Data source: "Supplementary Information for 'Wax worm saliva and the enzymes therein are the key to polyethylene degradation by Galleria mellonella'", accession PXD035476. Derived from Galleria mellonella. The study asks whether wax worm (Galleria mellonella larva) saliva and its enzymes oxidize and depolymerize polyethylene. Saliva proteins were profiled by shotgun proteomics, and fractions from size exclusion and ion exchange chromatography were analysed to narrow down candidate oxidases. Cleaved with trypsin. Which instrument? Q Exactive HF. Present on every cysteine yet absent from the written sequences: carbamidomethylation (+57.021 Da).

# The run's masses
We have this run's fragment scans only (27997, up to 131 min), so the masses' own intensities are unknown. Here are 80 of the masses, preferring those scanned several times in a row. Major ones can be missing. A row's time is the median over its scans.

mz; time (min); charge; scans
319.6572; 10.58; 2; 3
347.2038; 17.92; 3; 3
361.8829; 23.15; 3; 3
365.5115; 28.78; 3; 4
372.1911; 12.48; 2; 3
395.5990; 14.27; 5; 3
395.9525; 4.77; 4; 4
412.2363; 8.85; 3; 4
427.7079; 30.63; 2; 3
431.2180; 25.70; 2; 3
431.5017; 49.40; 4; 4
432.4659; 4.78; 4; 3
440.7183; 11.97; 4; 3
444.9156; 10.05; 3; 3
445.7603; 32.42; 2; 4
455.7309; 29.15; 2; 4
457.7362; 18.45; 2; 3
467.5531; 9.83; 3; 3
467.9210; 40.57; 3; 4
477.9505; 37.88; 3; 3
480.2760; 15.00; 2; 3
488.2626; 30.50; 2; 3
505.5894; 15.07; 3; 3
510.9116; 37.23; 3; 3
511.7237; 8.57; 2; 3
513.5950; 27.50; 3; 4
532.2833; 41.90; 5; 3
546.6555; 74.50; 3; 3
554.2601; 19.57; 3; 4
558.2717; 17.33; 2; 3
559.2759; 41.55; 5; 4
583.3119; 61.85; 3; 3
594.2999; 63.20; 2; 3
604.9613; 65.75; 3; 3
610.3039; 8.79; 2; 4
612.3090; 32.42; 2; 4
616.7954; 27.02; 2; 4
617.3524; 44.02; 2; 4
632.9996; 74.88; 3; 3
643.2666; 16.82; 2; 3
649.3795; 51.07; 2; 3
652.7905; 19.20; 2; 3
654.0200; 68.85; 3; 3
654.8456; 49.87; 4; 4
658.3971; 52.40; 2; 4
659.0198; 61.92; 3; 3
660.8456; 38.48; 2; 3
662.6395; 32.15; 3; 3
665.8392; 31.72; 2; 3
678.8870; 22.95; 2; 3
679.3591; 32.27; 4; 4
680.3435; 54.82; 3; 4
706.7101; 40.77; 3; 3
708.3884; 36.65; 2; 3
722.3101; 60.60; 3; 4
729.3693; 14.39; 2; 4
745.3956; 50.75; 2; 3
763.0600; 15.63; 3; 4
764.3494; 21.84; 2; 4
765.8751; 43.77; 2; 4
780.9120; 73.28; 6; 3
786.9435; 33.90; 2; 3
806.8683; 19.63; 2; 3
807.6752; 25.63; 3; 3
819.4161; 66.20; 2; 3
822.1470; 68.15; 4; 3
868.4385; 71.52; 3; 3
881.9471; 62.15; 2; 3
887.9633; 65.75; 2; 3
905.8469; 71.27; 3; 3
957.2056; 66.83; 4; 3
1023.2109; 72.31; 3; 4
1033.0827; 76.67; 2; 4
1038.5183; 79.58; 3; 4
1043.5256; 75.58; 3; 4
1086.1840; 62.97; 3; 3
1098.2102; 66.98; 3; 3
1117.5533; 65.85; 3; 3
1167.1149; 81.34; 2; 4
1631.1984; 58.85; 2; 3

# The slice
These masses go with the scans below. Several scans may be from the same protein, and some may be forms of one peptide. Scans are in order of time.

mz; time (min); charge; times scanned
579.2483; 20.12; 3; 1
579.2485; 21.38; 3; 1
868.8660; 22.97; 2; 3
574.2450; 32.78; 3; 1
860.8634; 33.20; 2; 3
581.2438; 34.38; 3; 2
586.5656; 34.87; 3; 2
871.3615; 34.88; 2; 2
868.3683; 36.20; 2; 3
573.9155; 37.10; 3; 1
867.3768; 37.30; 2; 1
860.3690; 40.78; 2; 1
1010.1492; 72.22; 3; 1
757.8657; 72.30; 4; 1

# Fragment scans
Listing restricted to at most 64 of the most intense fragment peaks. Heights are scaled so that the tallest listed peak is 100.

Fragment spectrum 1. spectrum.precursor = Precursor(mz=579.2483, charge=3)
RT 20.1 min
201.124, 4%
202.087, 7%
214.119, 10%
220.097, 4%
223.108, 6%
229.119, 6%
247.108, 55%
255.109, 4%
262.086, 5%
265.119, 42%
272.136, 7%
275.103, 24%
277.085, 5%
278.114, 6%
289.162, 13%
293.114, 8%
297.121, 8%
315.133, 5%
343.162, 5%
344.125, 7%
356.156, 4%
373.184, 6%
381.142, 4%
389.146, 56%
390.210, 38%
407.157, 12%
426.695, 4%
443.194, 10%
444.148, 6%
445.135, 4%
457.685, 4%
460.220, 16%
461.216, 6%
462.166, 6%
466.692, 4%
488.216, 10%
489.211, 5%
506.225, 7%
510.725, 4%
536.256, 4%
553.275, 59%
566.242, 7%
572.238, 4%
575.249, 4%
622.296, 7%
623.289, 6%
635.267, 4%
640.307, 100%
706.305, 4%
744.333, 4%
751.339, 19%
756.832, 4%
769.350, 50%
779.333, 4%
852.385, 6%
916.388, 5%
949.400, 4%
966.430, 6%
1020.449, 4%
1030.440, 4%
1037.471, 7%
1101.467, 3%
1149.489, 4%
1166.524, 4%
Ranked matches:
* EYNVEANM[Oxidation]ESYTNR 0.99
Annotation: 289.16 is y2; 390.21 is y3; 553.28 is y4; 640.31 is y5; 769.35 is y6; 916.39 is y7; 1101.47 is y9; 293.11 is b2; 407.16 is b3; 506.23 is b4; 635.27 is b5; 706.31 is b6; 272.14 is y2-NH3; 373.18 is y3-NH3; 622.30 is y5-H2O; 751.34 is y6-H2O; 852.39 is y7-CH4SO; 966.43 is y8-CH4SO; 1037.47 is y9-CH4SO; 275.10 is b2-H2O; 389.15 is b3-H2O; 488.22 is b4-H2O; 265.12 is a2; 201.12 is internal-VE-CO; 214.12 is internal-NV; 229.12 is internal-VE; 262.09 is internal-NM[Oxidation]; 277.09 is internal-M[Oxidation]E; 278.11 is internal-YN; 297.12 is internal-EAN-H2O; 315.13 is internal-EAN; 343.16 is internal-NVE; 462.17 is internal-EANM[Oxidation]

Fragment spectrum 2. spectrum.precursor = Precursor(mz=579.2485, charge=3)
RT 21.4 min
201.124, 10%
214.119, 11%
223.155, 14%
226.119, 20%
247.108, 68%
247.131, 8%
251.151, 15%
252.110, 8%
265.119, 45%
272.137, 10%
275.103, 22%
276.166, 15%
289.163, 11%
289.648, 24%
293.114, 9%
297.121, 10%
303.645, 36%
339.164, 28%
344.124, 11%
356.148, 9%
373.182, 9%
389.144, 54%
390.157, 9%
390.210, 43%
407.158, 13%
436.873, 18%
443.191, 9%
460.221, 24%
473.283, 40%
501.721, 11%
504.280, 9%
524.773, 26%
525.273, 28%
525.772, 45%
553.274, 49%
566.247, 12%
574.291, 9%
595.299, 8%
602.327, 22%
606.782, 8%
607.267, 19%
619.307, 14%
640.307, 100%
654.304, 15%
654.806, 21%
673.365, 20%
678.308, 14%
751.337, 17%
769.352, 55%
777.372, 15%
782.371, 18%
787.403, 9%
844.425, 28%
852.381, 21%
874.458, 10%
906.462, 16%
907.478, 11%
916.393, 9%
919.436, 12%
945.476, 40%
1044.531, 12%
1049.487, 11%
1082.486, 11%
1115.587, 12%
The same precursor as scan 1. The peaks in common include scan 1's b2, b3, y2, y3, y4, y5, y6 and y7.
Ranked matches:
* EYNVEANM[Oxidation]ESYTNR 0.99
Annotation: 289.16 is y2; 390.21 is y3; 553.27 is y4; 640.31 is y5; 769.35 is y6; 916.39 is y7; 293.11 is b2; 407.16 is b3; 272.14 is y2-NH3; 373.18 is y3-NH3; 751.34 is y6-H2O; 275.10 is b2-H2O; 389.14 is b3-H2O; 265.12 is a2

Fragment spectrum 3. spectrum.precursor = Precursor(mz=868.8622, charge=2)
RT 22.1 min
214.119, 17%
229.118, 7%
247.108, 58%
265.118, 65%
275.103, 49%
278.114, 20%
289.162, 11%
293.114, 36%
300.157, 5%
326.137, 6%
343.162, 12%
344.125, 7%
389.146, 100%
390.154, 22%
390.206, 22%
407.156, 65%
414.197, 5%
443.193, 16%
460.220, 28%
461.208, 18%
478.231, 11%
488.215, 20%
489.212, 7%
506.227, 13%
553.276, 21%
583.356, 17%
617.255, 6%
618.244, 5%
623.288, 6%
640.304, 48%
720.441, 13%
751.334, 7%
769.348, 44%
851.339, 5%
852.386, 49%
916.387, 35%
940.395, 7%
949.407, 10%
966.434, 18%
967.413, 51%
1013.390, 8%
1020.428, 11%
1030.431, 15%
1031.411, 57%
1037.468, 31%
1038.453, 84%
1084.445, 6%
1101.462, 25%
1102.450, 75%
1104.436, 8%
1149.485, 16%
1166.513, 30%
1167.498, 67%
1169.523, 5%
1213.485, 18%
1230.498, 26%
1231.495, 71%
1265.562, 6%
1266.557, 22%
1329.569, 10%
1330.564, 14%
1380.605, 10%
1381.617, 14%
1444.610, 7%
Against scan 2, this peptide measures about 0.99 Da heavier. The peaks in common include that scan's b2, b3, y2, y3, y4, y5, y6 and y7.
Ranked matches:
* EYNVEAN[Deamidated]M[Oxidation]ESYTNR 0.95
Annotation: 289.16 is y2; 390.21 is y3; 553.28 is y4; 640.30 is y5; 769.35 is y6; 916.39 is y7; 1031.41 is y8; 1102.45 is y9; 1231.50 is y10; 1330.56 is y11; 1444.61 is y12; 293.11 is b2; 407.16 is b3; 506.23 is b4; 623.29 is y5-NH3; 751.33 is y6-H2O; 852.39 is y7-CH4SO; 967.41 is y8-CH4SO; 1013.39 is y8-H2O; 1038.45 is y9-CH4SO; 1084.45 is y9-H2O; 1167.50 is y10-CH4SO; 1213.49 is y10-H2O; 1266.56 is y11-CH4SO; 1380.61 is y12-CH4SO; 275.10 is b2-H2O; 389.15 is b3-H2O; 488.22 is b4-H2O; 617.26 is b5-H2O; 618.24 is b5-NH3; 265.12 is a2; 478.23 is a4; 214.12 is internal-NV; 229.12 is internal-VE; 278.11 is internal-YN; 300.16 is internal-VEA; 343.16 is internal-NVE; 414.20 is internal-NVEA; 1381.62 is y12-CH4SO M+1

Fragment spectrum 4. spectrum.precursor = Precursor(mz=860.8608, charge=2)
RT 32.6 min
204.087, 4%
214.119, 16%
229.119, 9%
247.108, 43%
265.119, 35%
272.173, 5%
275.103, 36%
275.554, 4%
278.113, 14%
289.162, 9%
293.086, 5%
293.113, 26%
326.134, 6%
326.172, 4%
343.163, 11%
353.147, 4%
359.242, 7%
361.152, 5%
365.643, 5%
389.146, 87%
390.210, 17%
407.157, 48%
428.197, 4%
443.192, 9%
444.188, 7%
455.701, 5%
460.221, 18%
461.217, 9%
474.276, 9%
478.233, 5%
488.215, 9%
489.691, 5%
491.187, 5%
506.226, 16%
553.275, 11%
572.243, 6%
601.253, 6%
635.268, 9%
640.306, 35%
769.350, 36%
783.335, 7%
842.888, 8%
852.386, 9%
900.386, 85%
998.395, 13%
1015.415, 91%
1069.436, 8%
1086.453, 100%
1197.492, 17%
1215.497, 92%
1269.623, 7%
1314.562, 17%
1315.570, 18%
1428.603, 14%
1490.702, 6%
Against scan 3, the neutral mass is about 16.00 Da lighter. The peaks in common include that scan's b2, b3, b4, y2, y3, y4, y5 and y6. Shifted by that mass: that scan's y7 to 900.39, y8 to 1015.42, y9 to 1086.45, y10 to 1215.50, y11 to 1314.56.
Ranked matches:
* EYNVEAN[Deamidated]MESYTNR 0.99
Annotation: 289.16 is y2; 390.21 is y3; 553.28 is y4; 640.31 is y5; 769.35 is y6; 900.39 is y7; 1015.42 is y8; 1086.45 is y9; 1215.50 is y10; 1314.56 is y11; 1428.60 is y12; 293.11 is b2; 407.16 is b3; 506.23 is b4; 635.27 is b5; 998.40 is y8-NH3; 1069.44 is y9-NH3; 1197.49 is y10-H2O; 275.10 is b2-H2O; 389.15 is b3-H2O; 488.22 is b4-H2O; 265.12 is a2; 478.23 is a4; 214.12 is internal-NV; 229.12 is internal-VE; 278.11 is internal-YN; 343.16 is internal-NVE; 1315.57 is y11 M+1

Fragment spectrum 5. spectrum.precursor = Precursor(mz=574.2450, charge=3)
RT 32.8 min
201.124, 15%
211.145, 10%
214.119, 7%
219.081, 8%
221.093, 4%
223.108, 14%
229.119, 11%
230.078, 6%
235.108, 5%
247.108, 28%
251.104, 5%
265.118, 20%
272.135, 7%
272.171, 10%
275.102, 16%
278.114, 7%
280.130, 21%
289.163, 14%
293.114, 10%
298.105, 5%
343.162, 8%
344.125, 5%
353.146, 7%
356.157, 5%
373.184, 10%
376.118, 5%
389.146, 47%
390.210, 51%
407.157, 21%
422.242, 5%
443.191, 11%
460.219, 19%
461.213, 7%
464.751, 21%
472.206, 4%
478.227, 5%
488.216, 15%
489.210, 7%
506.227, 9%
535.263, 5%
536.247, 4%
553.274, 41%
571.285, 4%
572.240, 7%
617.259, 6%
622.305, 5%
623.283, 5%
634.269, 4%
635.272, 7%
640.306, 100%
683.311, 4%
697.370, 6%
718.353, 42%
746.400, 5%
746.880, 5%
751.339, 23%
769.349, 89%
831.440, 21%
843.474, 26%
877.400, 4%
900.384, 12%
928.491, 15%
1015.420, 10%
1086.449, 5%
Same neutral mass as scan 4, at another charge and at about the same time. Shared peaks include that scan's y2, y3, y4, y5, y6, y7, y8 and y9.
Ranked matches:
* EYNVEAN[Deamidated]MESYTNR 0.98
Annotation: 289.16 is y2; 390.21 is y3; 553.27 is y4; 640.31 is y5; 769.35 is y6; 900.38 is y7; 1015.42 is y8; 1086.45 is y9; 293.11 is b2; 407.16 is b3; 506.23 is b4; 635.27 is b5; 272.14 is y2-NH3; 373.18 is y3-NH3; 535.26 is y4-H2O; 536.25 is y4-NH3; 623.28 is y5-NH3; 751.34 is y6-H2O; 275.10 is b2-H2O; 389.15 is b3-H2O; 488.22 is b4-H2O; 617.26 is b5-H2O; 265.12 is a2; 478.23 is a4; 201.12 is internal-VE-CO; 214.12 is internal-NV; 223.11 is internal-SY-CO; 229.12 is internal-VE; 251.10 is internal-SY; 278.11 is internal-YN; 343.16 is internal-NVE; 376.12 is internal-N[Deamidated]ME

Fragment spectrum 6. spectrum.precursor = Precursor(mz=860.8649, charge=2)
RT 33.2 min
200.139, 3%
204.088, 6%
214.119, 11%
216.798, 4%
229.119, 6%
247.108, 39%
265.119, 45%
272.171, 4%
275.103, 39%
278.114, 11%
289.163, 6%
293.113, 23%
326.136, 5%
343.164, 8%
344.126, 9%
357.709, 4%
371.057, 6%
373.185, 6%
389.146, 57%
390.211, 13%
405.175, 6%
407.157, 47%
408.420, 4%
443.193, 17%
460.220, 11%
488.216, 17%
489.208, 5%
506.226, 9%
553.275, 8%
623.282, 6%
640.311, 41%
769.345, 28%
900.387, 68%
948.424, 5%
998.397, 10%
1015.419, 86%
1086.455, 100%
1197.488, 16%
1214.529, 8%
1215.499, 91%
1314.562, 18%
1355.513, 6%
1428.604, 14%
Same neutral mass as scan 5, in a different charge state and at about the same time. Recurring here: that scan's y2, y3, y4, y5, y6, y7, y8 and y9.
Ranked matches:
* EYNVEAN[Deamidated]MESYTNR 0.99
Annotation: 289.16 is y2; 390.21 is y3; 553.28 is y4; 640.31 is y5; 769.35 is y6; 900.39 is y7; 1015.42 is y8; 1086.46 is y9; 1215.50 is y10; 1314.56 is y11; 1428.60 is y12; 293.11 is b2; 407.16 is b3; 506.23 is b4; 373.19 is y3-NH3; 623.28 is y5-NH3; 998.40 is y8-NH3; 1197.49 is y10-H2O; 275.10 is b2-H2O; 389.15 is b3-H2O; 488.22 is b4-H2O; 265.12 is a2; 214.12 is internal-NV; 229.12 is internal-VE; 278.11 is internal-YN; 343.16 is internal-NVE

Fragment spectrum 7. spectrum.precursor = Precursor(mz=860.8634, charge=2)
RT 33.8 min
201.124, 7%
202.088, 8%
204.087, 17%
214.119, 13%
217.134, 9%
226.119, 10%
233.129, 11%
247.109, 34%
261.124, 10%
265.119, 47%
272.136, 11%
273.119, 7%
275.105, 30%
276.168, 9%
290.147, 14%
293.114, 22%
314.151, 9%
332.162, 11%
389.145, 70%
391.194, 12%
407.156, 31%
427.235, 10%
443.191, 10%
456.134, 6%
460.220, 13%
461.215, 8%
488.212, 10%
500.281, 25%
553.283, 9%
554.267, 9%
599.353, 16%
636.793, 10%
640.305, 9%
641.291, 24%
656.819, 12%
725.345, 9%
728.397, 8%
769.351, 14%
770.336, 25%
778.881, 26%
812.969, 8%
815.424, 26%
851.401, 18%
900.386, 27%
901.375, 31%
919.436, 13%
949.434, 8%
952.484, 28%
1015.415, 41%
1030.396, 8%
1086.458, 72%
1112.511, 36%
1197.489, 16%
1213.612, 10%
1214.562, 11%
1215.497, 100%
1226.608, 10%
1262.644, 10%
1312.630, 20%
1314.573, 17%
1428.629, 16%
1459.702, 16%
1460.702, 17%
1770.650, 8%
The same neutral mass as scan 5, at another charge. A modification may sit on another residue here, which would move the fragments between the two sites. Shared peaks include scan 5's b2, b3, y8 and y9.
Ranked matches:
* EYNVEANMESYTN[Deamidated]R 0.98
Annotation: 290.15 is y2; 391.19 is y3; 554.27 is y4; 641.29 is y5; 770.34 is y6; 901.38 is y7; 1015.42 is y8; 1086.46 is y9; 1215.50 is y10; 1314.57 is y11; 1428.63 is y12; 293.11 is b2; 407.16 is b3; 272.14 is y2-H2O; 273.12 is y2-NH3; 1197.49 is y10-H2O; 275.11 is b2-H2O; 389.15 is b3-H2O; 488.21 is b4-H2O; 265.12 is a2; 214.12 is internal-NV

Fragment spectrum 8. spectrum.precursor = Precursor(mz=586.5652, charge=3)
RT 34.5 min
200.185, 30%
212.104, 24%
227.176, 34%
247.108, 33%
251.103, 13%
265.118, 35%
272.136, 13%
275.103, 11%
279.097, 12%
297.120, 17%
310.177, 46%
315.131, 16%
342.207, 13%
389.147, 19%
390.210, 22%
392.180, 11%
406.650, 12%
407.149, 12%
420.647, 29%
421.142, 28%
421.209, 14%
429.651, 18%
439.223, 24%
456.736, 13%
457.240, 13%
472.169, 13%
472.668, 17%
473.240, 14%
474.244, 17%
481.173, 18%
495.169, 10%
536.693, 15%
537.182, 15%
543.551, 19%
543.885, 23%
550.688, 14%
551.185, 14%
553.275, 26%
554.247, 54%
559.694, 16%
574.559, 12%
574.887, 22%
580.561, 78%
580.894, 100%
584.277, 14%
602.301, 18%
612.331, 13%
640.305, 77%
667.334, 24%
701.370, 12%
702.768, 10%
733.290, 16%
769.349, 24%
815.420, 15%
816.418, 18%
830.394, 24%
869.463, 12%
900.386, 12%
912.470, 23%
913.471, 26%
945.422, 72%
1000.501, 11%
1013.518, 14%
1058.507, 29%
Against scan 2, this peptide measures about 21.95 Da heavier. Recurring here: scan 2's b3, y3, y4, y5 and y6.
Ranked matches:
* EYNVEANMESYTNR with a calcium ion in place of two protons (+37.947 Da) (unlocalised) 0.90
Annotation: 390.21 is y3; 553.28 is y4; 640.31 is y5; 769.35 is y6; 900.39 is y7; 733.29 is y12 2+; 543.55 is y13 3+; 407.15 is b3; 272.14 is y2-NH3; 275.10 is b2-H2O; 389.15 is b3-H2O; 265.12 is a2; 580.56 is precursor-H2O 3+; 580.89 is precursor-NH3 3+; 543.89 is y13 3+ M+1

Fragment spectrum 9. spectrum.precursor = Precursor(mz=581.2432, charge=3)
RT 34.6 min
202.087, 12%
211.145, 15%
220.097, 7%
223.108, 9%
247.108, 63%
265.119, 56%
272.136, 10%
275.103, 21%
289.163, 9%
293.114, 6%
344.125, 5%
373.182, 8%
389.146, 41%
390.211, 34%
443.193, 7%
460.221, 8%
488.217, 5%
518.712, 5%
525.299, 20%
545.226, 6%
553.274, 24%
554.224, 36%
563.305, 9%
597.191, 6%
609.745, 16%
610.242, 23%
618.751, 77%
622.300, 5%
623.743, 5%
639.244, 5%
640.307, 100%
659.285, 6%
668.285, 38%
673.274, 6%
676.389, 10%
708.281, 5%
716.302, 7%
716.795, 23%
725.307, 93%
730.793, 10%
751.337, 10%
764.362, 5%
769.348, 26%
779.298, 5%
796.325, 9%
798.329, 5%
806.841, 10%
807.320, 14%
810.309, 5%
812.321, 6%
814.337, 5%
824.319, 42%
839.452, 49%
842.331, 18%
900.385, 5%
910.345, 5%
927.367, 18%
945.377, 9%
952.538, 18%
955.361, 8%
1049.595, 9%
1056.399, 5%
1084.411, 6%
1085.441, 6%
Ranked matches: none found

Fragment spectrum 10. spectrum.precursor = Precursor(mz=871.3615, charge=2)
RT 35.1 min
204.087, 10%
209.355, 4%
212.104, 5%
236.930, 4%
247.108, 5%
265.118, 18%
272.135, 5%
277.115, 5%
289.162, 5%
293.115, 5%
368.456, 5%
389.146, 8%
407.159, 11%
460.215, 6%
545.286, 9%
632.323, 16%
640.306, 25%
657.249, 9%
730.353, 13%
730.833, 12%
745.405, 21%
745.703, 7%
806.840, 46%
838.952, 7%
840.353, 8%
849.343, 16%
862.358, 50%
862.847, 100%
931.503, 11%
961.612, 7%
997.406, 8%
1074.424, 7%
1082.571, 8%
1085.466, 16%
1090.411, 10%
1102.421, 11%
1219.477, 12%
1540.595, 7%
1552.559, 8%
Ranked matches:
* EYNVEANMESYTNR, carrying a sodium ion in place of a proton (+21.982 Da) at an undetermined site 0.40
Annotation: 289.16 is y2; 640.31 is y5; 1085.47 is y9; 806.84 is y13 2+; 293.12 is b2; 407.16 is b3; 657.25 is b5; 1102.42 is b9; 272.14 is y2-NH3; 997.41 is y8-NH3; 1219.48 is y10-NH3; 389.15 is b3-H2O; 265.12 is a2; 1074.42 is a9; 862.36 is precursor-H2O 2+; 862.85 is precursor-NH3 2+

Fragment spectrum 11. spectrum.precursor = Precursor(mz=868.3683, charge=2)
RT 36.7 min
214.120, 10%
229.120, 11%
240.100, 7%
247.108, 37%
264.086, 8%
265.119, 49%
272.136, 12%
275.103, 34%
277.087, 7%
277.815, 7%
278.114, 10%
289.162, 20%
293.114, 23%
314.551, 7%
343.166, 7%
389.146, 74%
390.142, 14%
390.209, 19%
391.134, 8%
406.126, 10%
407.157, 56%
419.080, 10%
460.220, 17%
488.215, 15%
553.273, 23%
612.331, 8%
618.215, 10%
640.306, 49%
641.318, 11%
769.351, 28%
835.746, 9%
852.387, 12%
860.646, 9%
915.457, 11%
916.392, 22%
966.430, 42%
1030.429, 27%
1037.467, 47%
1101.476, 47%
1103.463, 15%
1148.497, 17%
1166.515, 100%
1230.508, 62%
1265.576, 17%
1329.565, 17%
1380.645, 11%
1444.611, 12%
Same neutral mass as scan 1, in a different charge state, but 17 min later. Recurring here: scan 1's b2, b3, y2, y3, y4, y5, y6 and y7.
Ranked matches:
* EYNVEANM[Oxidation]ESYTNR 0.99
Annotation: 289.16 is y2; 390.21 is y3; 553.27 is y4; 640.31 is y5; 769.35 is y6; 916.39 is y7; 1030.43 is y8; 1230.51 is y10; 1329.57 is y11; 293.11 is b2; 407.16 is b3; 272.14 is y2-NH3; 852.39 is y7-CH4SO; 966.43 is y8-CH4SO; 1037.47 is y9-CH4SO; 1166.52 is y10-CH4SO; 1265.58 is y11-CH4SO; 275.10 is b2-H2O; 389.15 is b3-H2O; 488.22 is b4-H2O; 265.12 is a2; 214.12 is internal-NV; 229.12 is internal-VE; 277.09 is internal-M[Oxidation]E; 278.11 is internal-YN

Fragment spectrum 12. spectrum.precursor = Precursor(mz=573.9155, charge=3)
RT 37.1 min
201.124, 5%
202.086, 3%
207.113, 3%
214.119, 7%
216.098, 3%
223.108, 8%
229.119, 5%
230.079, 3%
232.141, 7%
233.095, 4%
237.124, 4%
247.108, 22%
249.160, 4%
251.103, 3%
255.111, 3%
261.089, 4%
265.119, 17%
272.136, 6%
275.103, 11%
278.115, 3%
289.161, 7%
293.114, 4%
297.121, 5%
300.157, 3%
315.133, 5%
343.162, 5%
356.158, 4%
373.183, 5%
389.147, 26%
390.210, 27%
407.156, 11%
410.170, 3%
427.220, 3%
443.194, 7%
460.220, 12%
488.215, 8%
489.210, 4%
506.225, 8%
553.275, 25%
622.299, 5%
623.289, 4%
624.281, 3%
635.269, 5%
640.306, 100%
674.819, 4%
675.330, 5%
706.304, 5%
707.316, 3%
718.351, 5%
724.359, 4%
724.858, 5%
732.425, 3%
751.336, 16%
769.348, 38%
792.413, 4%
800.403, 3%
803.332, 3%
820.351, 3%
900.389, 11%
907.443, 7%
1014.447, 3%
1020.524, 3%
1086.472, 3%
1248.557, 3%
Compared with scan 4, the neutral mass is about 0.98 Da lighter. The peaks in common include that scan's b4, b5, y2, y3, y4, y5, y6 and y7.
Ranked matches:
* EYNVEANMESYTNR 0.99
Annotation: 289.16 is y2; 390.21 is y3; 553.28 is y4; 640.31 is y5; 769.35 is y6; 900.39 is y7; 293.11 is b2; 407.16 is b3; 506.23 is b4; 635.27 is b5; 706.30 is b6; 820.35 is b7; 272.14 is y2-NH3; 373.18 is y3-NH3; 622.30 is y5-H2O; 751.34 is y6-H2O; 275.10 is b2-H2O; 389.15 is b3-H2O; 488.22 is b4-H2O; 265.12 is a2; 201.12 is internal-VE-CO; 214.12 is internal-NV; 216.10 is internal-TN; 223.11 is internal-SY-CO; 229.12 is internal-VE; 233.10 is internal-ME-CO; 251.10 is internal-SY; 261.09 is internal-ME; 278.12 is internal-YN; 297.12 is internal-EAN-H2O; 300.16 is internal-VEA; 315.13 is internal-EAN; 343.16 is internal-NVE

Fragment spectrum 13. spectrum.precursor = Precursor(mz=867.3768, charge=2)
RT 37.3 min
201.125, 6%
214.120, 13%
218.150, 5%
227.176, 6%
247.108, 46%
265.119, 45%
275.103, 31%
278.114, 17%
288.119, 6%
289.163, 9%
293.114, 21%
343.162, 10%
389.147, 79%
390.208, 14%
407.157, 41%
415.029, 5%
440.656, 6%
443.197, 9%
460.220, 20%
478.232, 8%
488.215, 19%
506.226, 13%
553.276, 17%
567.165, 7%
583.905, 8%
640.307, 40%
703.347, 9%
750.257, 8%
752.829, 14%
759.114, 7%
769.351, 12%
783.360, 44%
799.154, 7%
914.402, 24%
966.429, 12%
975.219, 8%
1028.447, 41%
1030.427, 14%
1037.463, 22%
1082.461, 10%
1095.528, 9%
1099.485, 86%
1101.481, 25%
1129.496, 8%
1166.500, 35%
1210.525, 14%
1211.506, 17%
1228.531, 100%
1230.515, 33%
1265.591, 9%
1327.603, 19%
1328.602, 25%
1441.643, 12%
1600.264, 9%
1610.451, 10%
Against scan 12, this peptide measures about 14.01 Da heavier. Shared peaks include scan 12's b2, b3, b4, y2, y3, y4 and y5. Shifted by that mass: scan 12's y6 to 783.36, y7 to 914.40.
Ranked matches:
* EYNVEANME[Methyl]SYTNR 0.90
Annotation: 289.16 is y2; 390.21 is y3; 553.28 is y4; 640.31 is y5; 783.36 is y6; 914.40 is y7; 1028.45 is y8; 1099.49 is y9; 1228.53 is y10; 1327.60 is y11; 1441.64 is y12; 293.11 is b2; 407.16 is b3; 506.23 is b4; 1082.46 is y9-NH3; 1210.53 is y10-H2O; 1211.51 is y10-NH3; 275.10 is b2-H2O; 389.15 is b3-H2O; 488.22 is b4-H2O; 265.12 is a2; 478.23 is a4; 214.12 is internal-NV; 278.11 is internal-YN; 343.16 is internal-NVE; 1328.60 is y11 M+1

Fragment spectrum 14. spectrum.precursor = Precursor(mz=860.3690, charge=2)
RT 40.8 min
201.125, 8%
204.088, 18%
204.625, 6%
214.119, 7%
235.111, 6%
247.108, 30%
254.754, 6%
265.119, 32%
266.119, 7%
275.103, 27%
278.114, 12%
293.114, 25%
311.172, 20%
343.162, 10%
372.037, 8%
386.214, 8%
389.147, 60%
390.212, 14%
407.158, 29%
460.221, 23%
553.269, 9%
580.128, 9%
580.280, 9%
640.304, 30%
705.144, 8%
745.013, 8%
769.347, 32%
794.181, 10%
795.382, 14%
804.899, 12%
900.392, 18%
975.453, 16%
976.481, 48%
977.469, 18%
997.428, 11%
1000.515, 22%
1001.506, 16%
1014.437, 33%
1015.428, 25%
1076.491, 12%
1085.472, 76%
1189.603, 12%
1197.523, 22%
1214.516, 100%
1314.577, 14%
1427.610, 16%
The same neutral mass as scan 12, at another charge, but 4 min later. Shared peaks include that scan's b2, b3, y3, y4, y5, y6 and y7.
Ranked matches:
* EYNVEANMESYTNR 0.99
Annotation: 390.21 is y3; 553.27 is y4; 640.30 is y5; 769.35 is y6; 900.39 is y7; 1014.44 is y8; 1085.47 is y9; 1214.52 is y10; 1427.61 is y12; 293.11 is b2; 407.16 is b3; 275.10 is b2-H2O; 389.15 is b3-H2O; 265.12 is a2; 214.12 is internal-NV; 278.11 is internal-YN; 343.16 is internal-NVE

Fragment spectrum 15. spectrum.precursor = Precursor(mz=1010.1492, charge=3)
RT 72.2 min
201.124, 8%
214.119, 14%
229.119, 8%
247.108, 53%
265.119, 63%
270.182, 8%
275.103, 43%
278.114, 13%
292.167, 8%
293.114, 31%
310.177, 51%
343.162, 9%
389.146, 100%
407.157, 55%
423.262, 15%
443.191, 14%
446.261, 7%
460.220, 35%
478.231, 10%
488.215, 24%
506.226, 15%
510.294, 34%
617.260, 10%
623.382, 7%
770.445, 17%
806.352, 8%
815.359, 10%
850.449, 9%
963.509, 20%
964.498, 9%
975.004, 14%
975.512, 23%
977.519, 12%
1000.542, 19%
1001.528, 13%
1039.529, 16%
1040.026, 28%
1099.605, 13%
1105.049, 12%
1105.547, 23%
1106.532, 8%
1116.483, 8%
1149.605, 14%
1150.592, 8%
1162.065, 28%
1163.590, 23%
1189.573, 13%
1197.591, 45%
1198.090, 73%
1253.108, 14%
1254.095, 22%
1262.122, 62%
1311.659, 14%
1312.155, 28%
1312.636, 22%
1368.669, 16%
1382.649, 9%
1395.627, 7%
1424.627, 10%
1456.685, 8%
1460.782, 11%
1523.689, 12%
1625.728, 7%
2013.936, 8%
Compared with scan 12, the neutral mass is about 1308.70 Da heavier. Shared peaks include that scan's b2, b3 and b4.
Ranked matches:
* EYNVEANMESYTNREVVTEFLSLYK 0.99
Annotation: 310.18 is y2; 423.26 is y3; 510.29 is y4; 623.38 is y5; 770.45 is y6; 1000.54 is y8; 1099.61 is y9; 975.00 is y16 2+; 1039.53 is y17 2+; 1105.05 is y18 2+; 1162.07 is y19 2+; 1197.59 is y20 2+; 1262.12 is y21 2+; 1368.67 is y23 2+; 293.11 is b2; 407.16 is b3; 506.23 is b4; 292.17 is y2-H2O; 1253.11 is y21-H2O 2+; 275.10 is b2-H2O; 389.15 is b3-H2O; 488.22 is b4-H2O; 617.26 is b5-H2O; 265.12 is a2; 478.23 is a4; 201.12 is internal-VT; 214.12 is internal-NV; 229.12 is internal-VE; 278.11 is internal-YN; 343.16 is internal-NVE; 975.51 is y16 2+ M+1; 1040.03 is y17 2+ M+1; 1105.55 is y18 2+ M+1; 1198.09 is y20 2+ M+1

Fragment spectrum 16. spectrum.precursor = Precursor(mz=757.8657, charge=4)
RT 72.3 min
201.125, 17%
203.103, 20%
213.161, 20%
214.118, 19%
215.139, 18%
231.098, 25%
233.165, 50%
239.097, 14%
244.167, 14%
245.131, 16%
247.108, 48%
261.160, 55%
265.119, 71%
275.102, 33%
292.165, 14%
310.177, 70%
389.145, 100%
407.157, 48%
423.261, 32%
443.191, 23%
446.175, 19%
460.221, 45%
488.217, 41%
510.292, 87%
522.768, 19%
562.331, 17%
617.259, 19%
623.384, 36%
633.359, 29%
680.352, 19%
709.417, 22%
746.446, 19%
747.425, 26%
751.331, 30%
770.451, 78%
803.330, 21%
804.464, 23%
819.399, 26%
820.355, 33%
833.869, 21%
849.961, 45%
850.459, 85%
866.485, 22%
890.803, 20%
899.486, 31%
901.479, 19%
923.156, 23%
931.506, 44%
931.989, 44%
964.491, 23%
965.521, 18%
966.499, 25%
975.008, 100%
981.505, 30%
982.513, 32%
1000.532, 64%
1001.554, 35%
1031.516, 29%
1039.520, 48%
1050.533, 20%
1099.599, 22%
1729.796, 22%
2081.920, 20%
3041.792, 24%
The same neutral mass as scan 15, in a different charge state and at about the same time. The peaks in common include scan 15's y3, y4, y5, y6, y8, y9, y16 2+ and y17 2+.
Ranked matches:
* EYNVEANMESYTNREVVTEFLSLYK 0.99
Annotation: 310.18 is y2; 423.26 is y3; 510.29 is y4; 623.38 is y5; 770.45 is y6; 899.49 is y7; 1000.53 is y8; 1099.60 is y9; 849.96 is y14 2+; 931.51 is y15 2+; 975.01 is y16 2+; 1039.52 is y17 2+; 407.16 is b3; 820.36 is b7; 292.17 is y2-H2O; 982.51 is y8-H2O; 966.50 is y16-NH3 2+; 275.10 is b2-H2O; 389.15 is b3-H2O; 488.22 is b4-H2O; 617.26 is b5-H2O; 803.33 is b7-NH3; 265.12 is a2; 201.13 is internal-VT; 203.10 is internal-TE-CO; 214.12 is internal-NV; 231.10 is internal-TE; 233.17 is internal-FL-CO; 261.16 is internal-FL; 850.46 is y14 2+ M+1

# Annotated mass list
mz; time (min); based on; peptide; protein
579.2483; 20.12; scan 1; EYNVEANM[Oxidation]ESYTNR; LOC113516268
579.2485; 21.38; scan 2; EYNVEANM[Oxidation]ESYTNR; LOC113516268
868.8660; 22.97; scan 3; EYNVEAN[Deamidated]M[Oxidation]ESYTNR; LOC113516268
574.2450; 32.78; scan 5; EYNVEAN[Deamidated]MESYTNR; LOC113516268
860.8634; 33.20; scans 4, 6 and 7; EYNVEAN[Deamidated]MESYTNR; LOC113516268
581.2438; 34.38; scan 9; unlabelled; -
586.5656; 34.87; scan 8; EYNVEANMESYTNR with a calcium ion in place of two protons (+37.947 Da) (unlocalised); LOC113516268
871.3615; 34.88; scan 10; EYNVEANMESYTNR with a sodium ion in place of a proton (+21.982 Da); the site is not settled (only a guess); LOC113516268, if the peptide is right
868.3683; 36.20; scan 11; EYNVEANM[Oxidation]ESYTNR; LOC113516268
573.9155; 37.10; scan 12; EYNVEANMESYTNR; LOC113516268
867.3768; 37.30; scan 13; EYNVEANME[Methyl]SYTNR; LOC113516268
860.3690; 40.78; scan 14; EYNVEANMESYTNR; LOC113516268
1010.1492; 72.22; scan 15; EYNVEANMESYTNREVVTEFLSLYK; LOC113516268
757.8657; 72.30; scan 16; EYNVEANMESYTNREVVTEFLSLYK; LOC113516268

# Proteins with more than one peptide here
- Scans 1, 2, 3, 4, 5, 6, 7, 8, 11, 12, 13, 14, 15 and 16: 2 peptides of Arylphorin (LOC113516268, Q24995). These scans cover residues 63-87 of its 702 residues. Scan 10 may belong here too.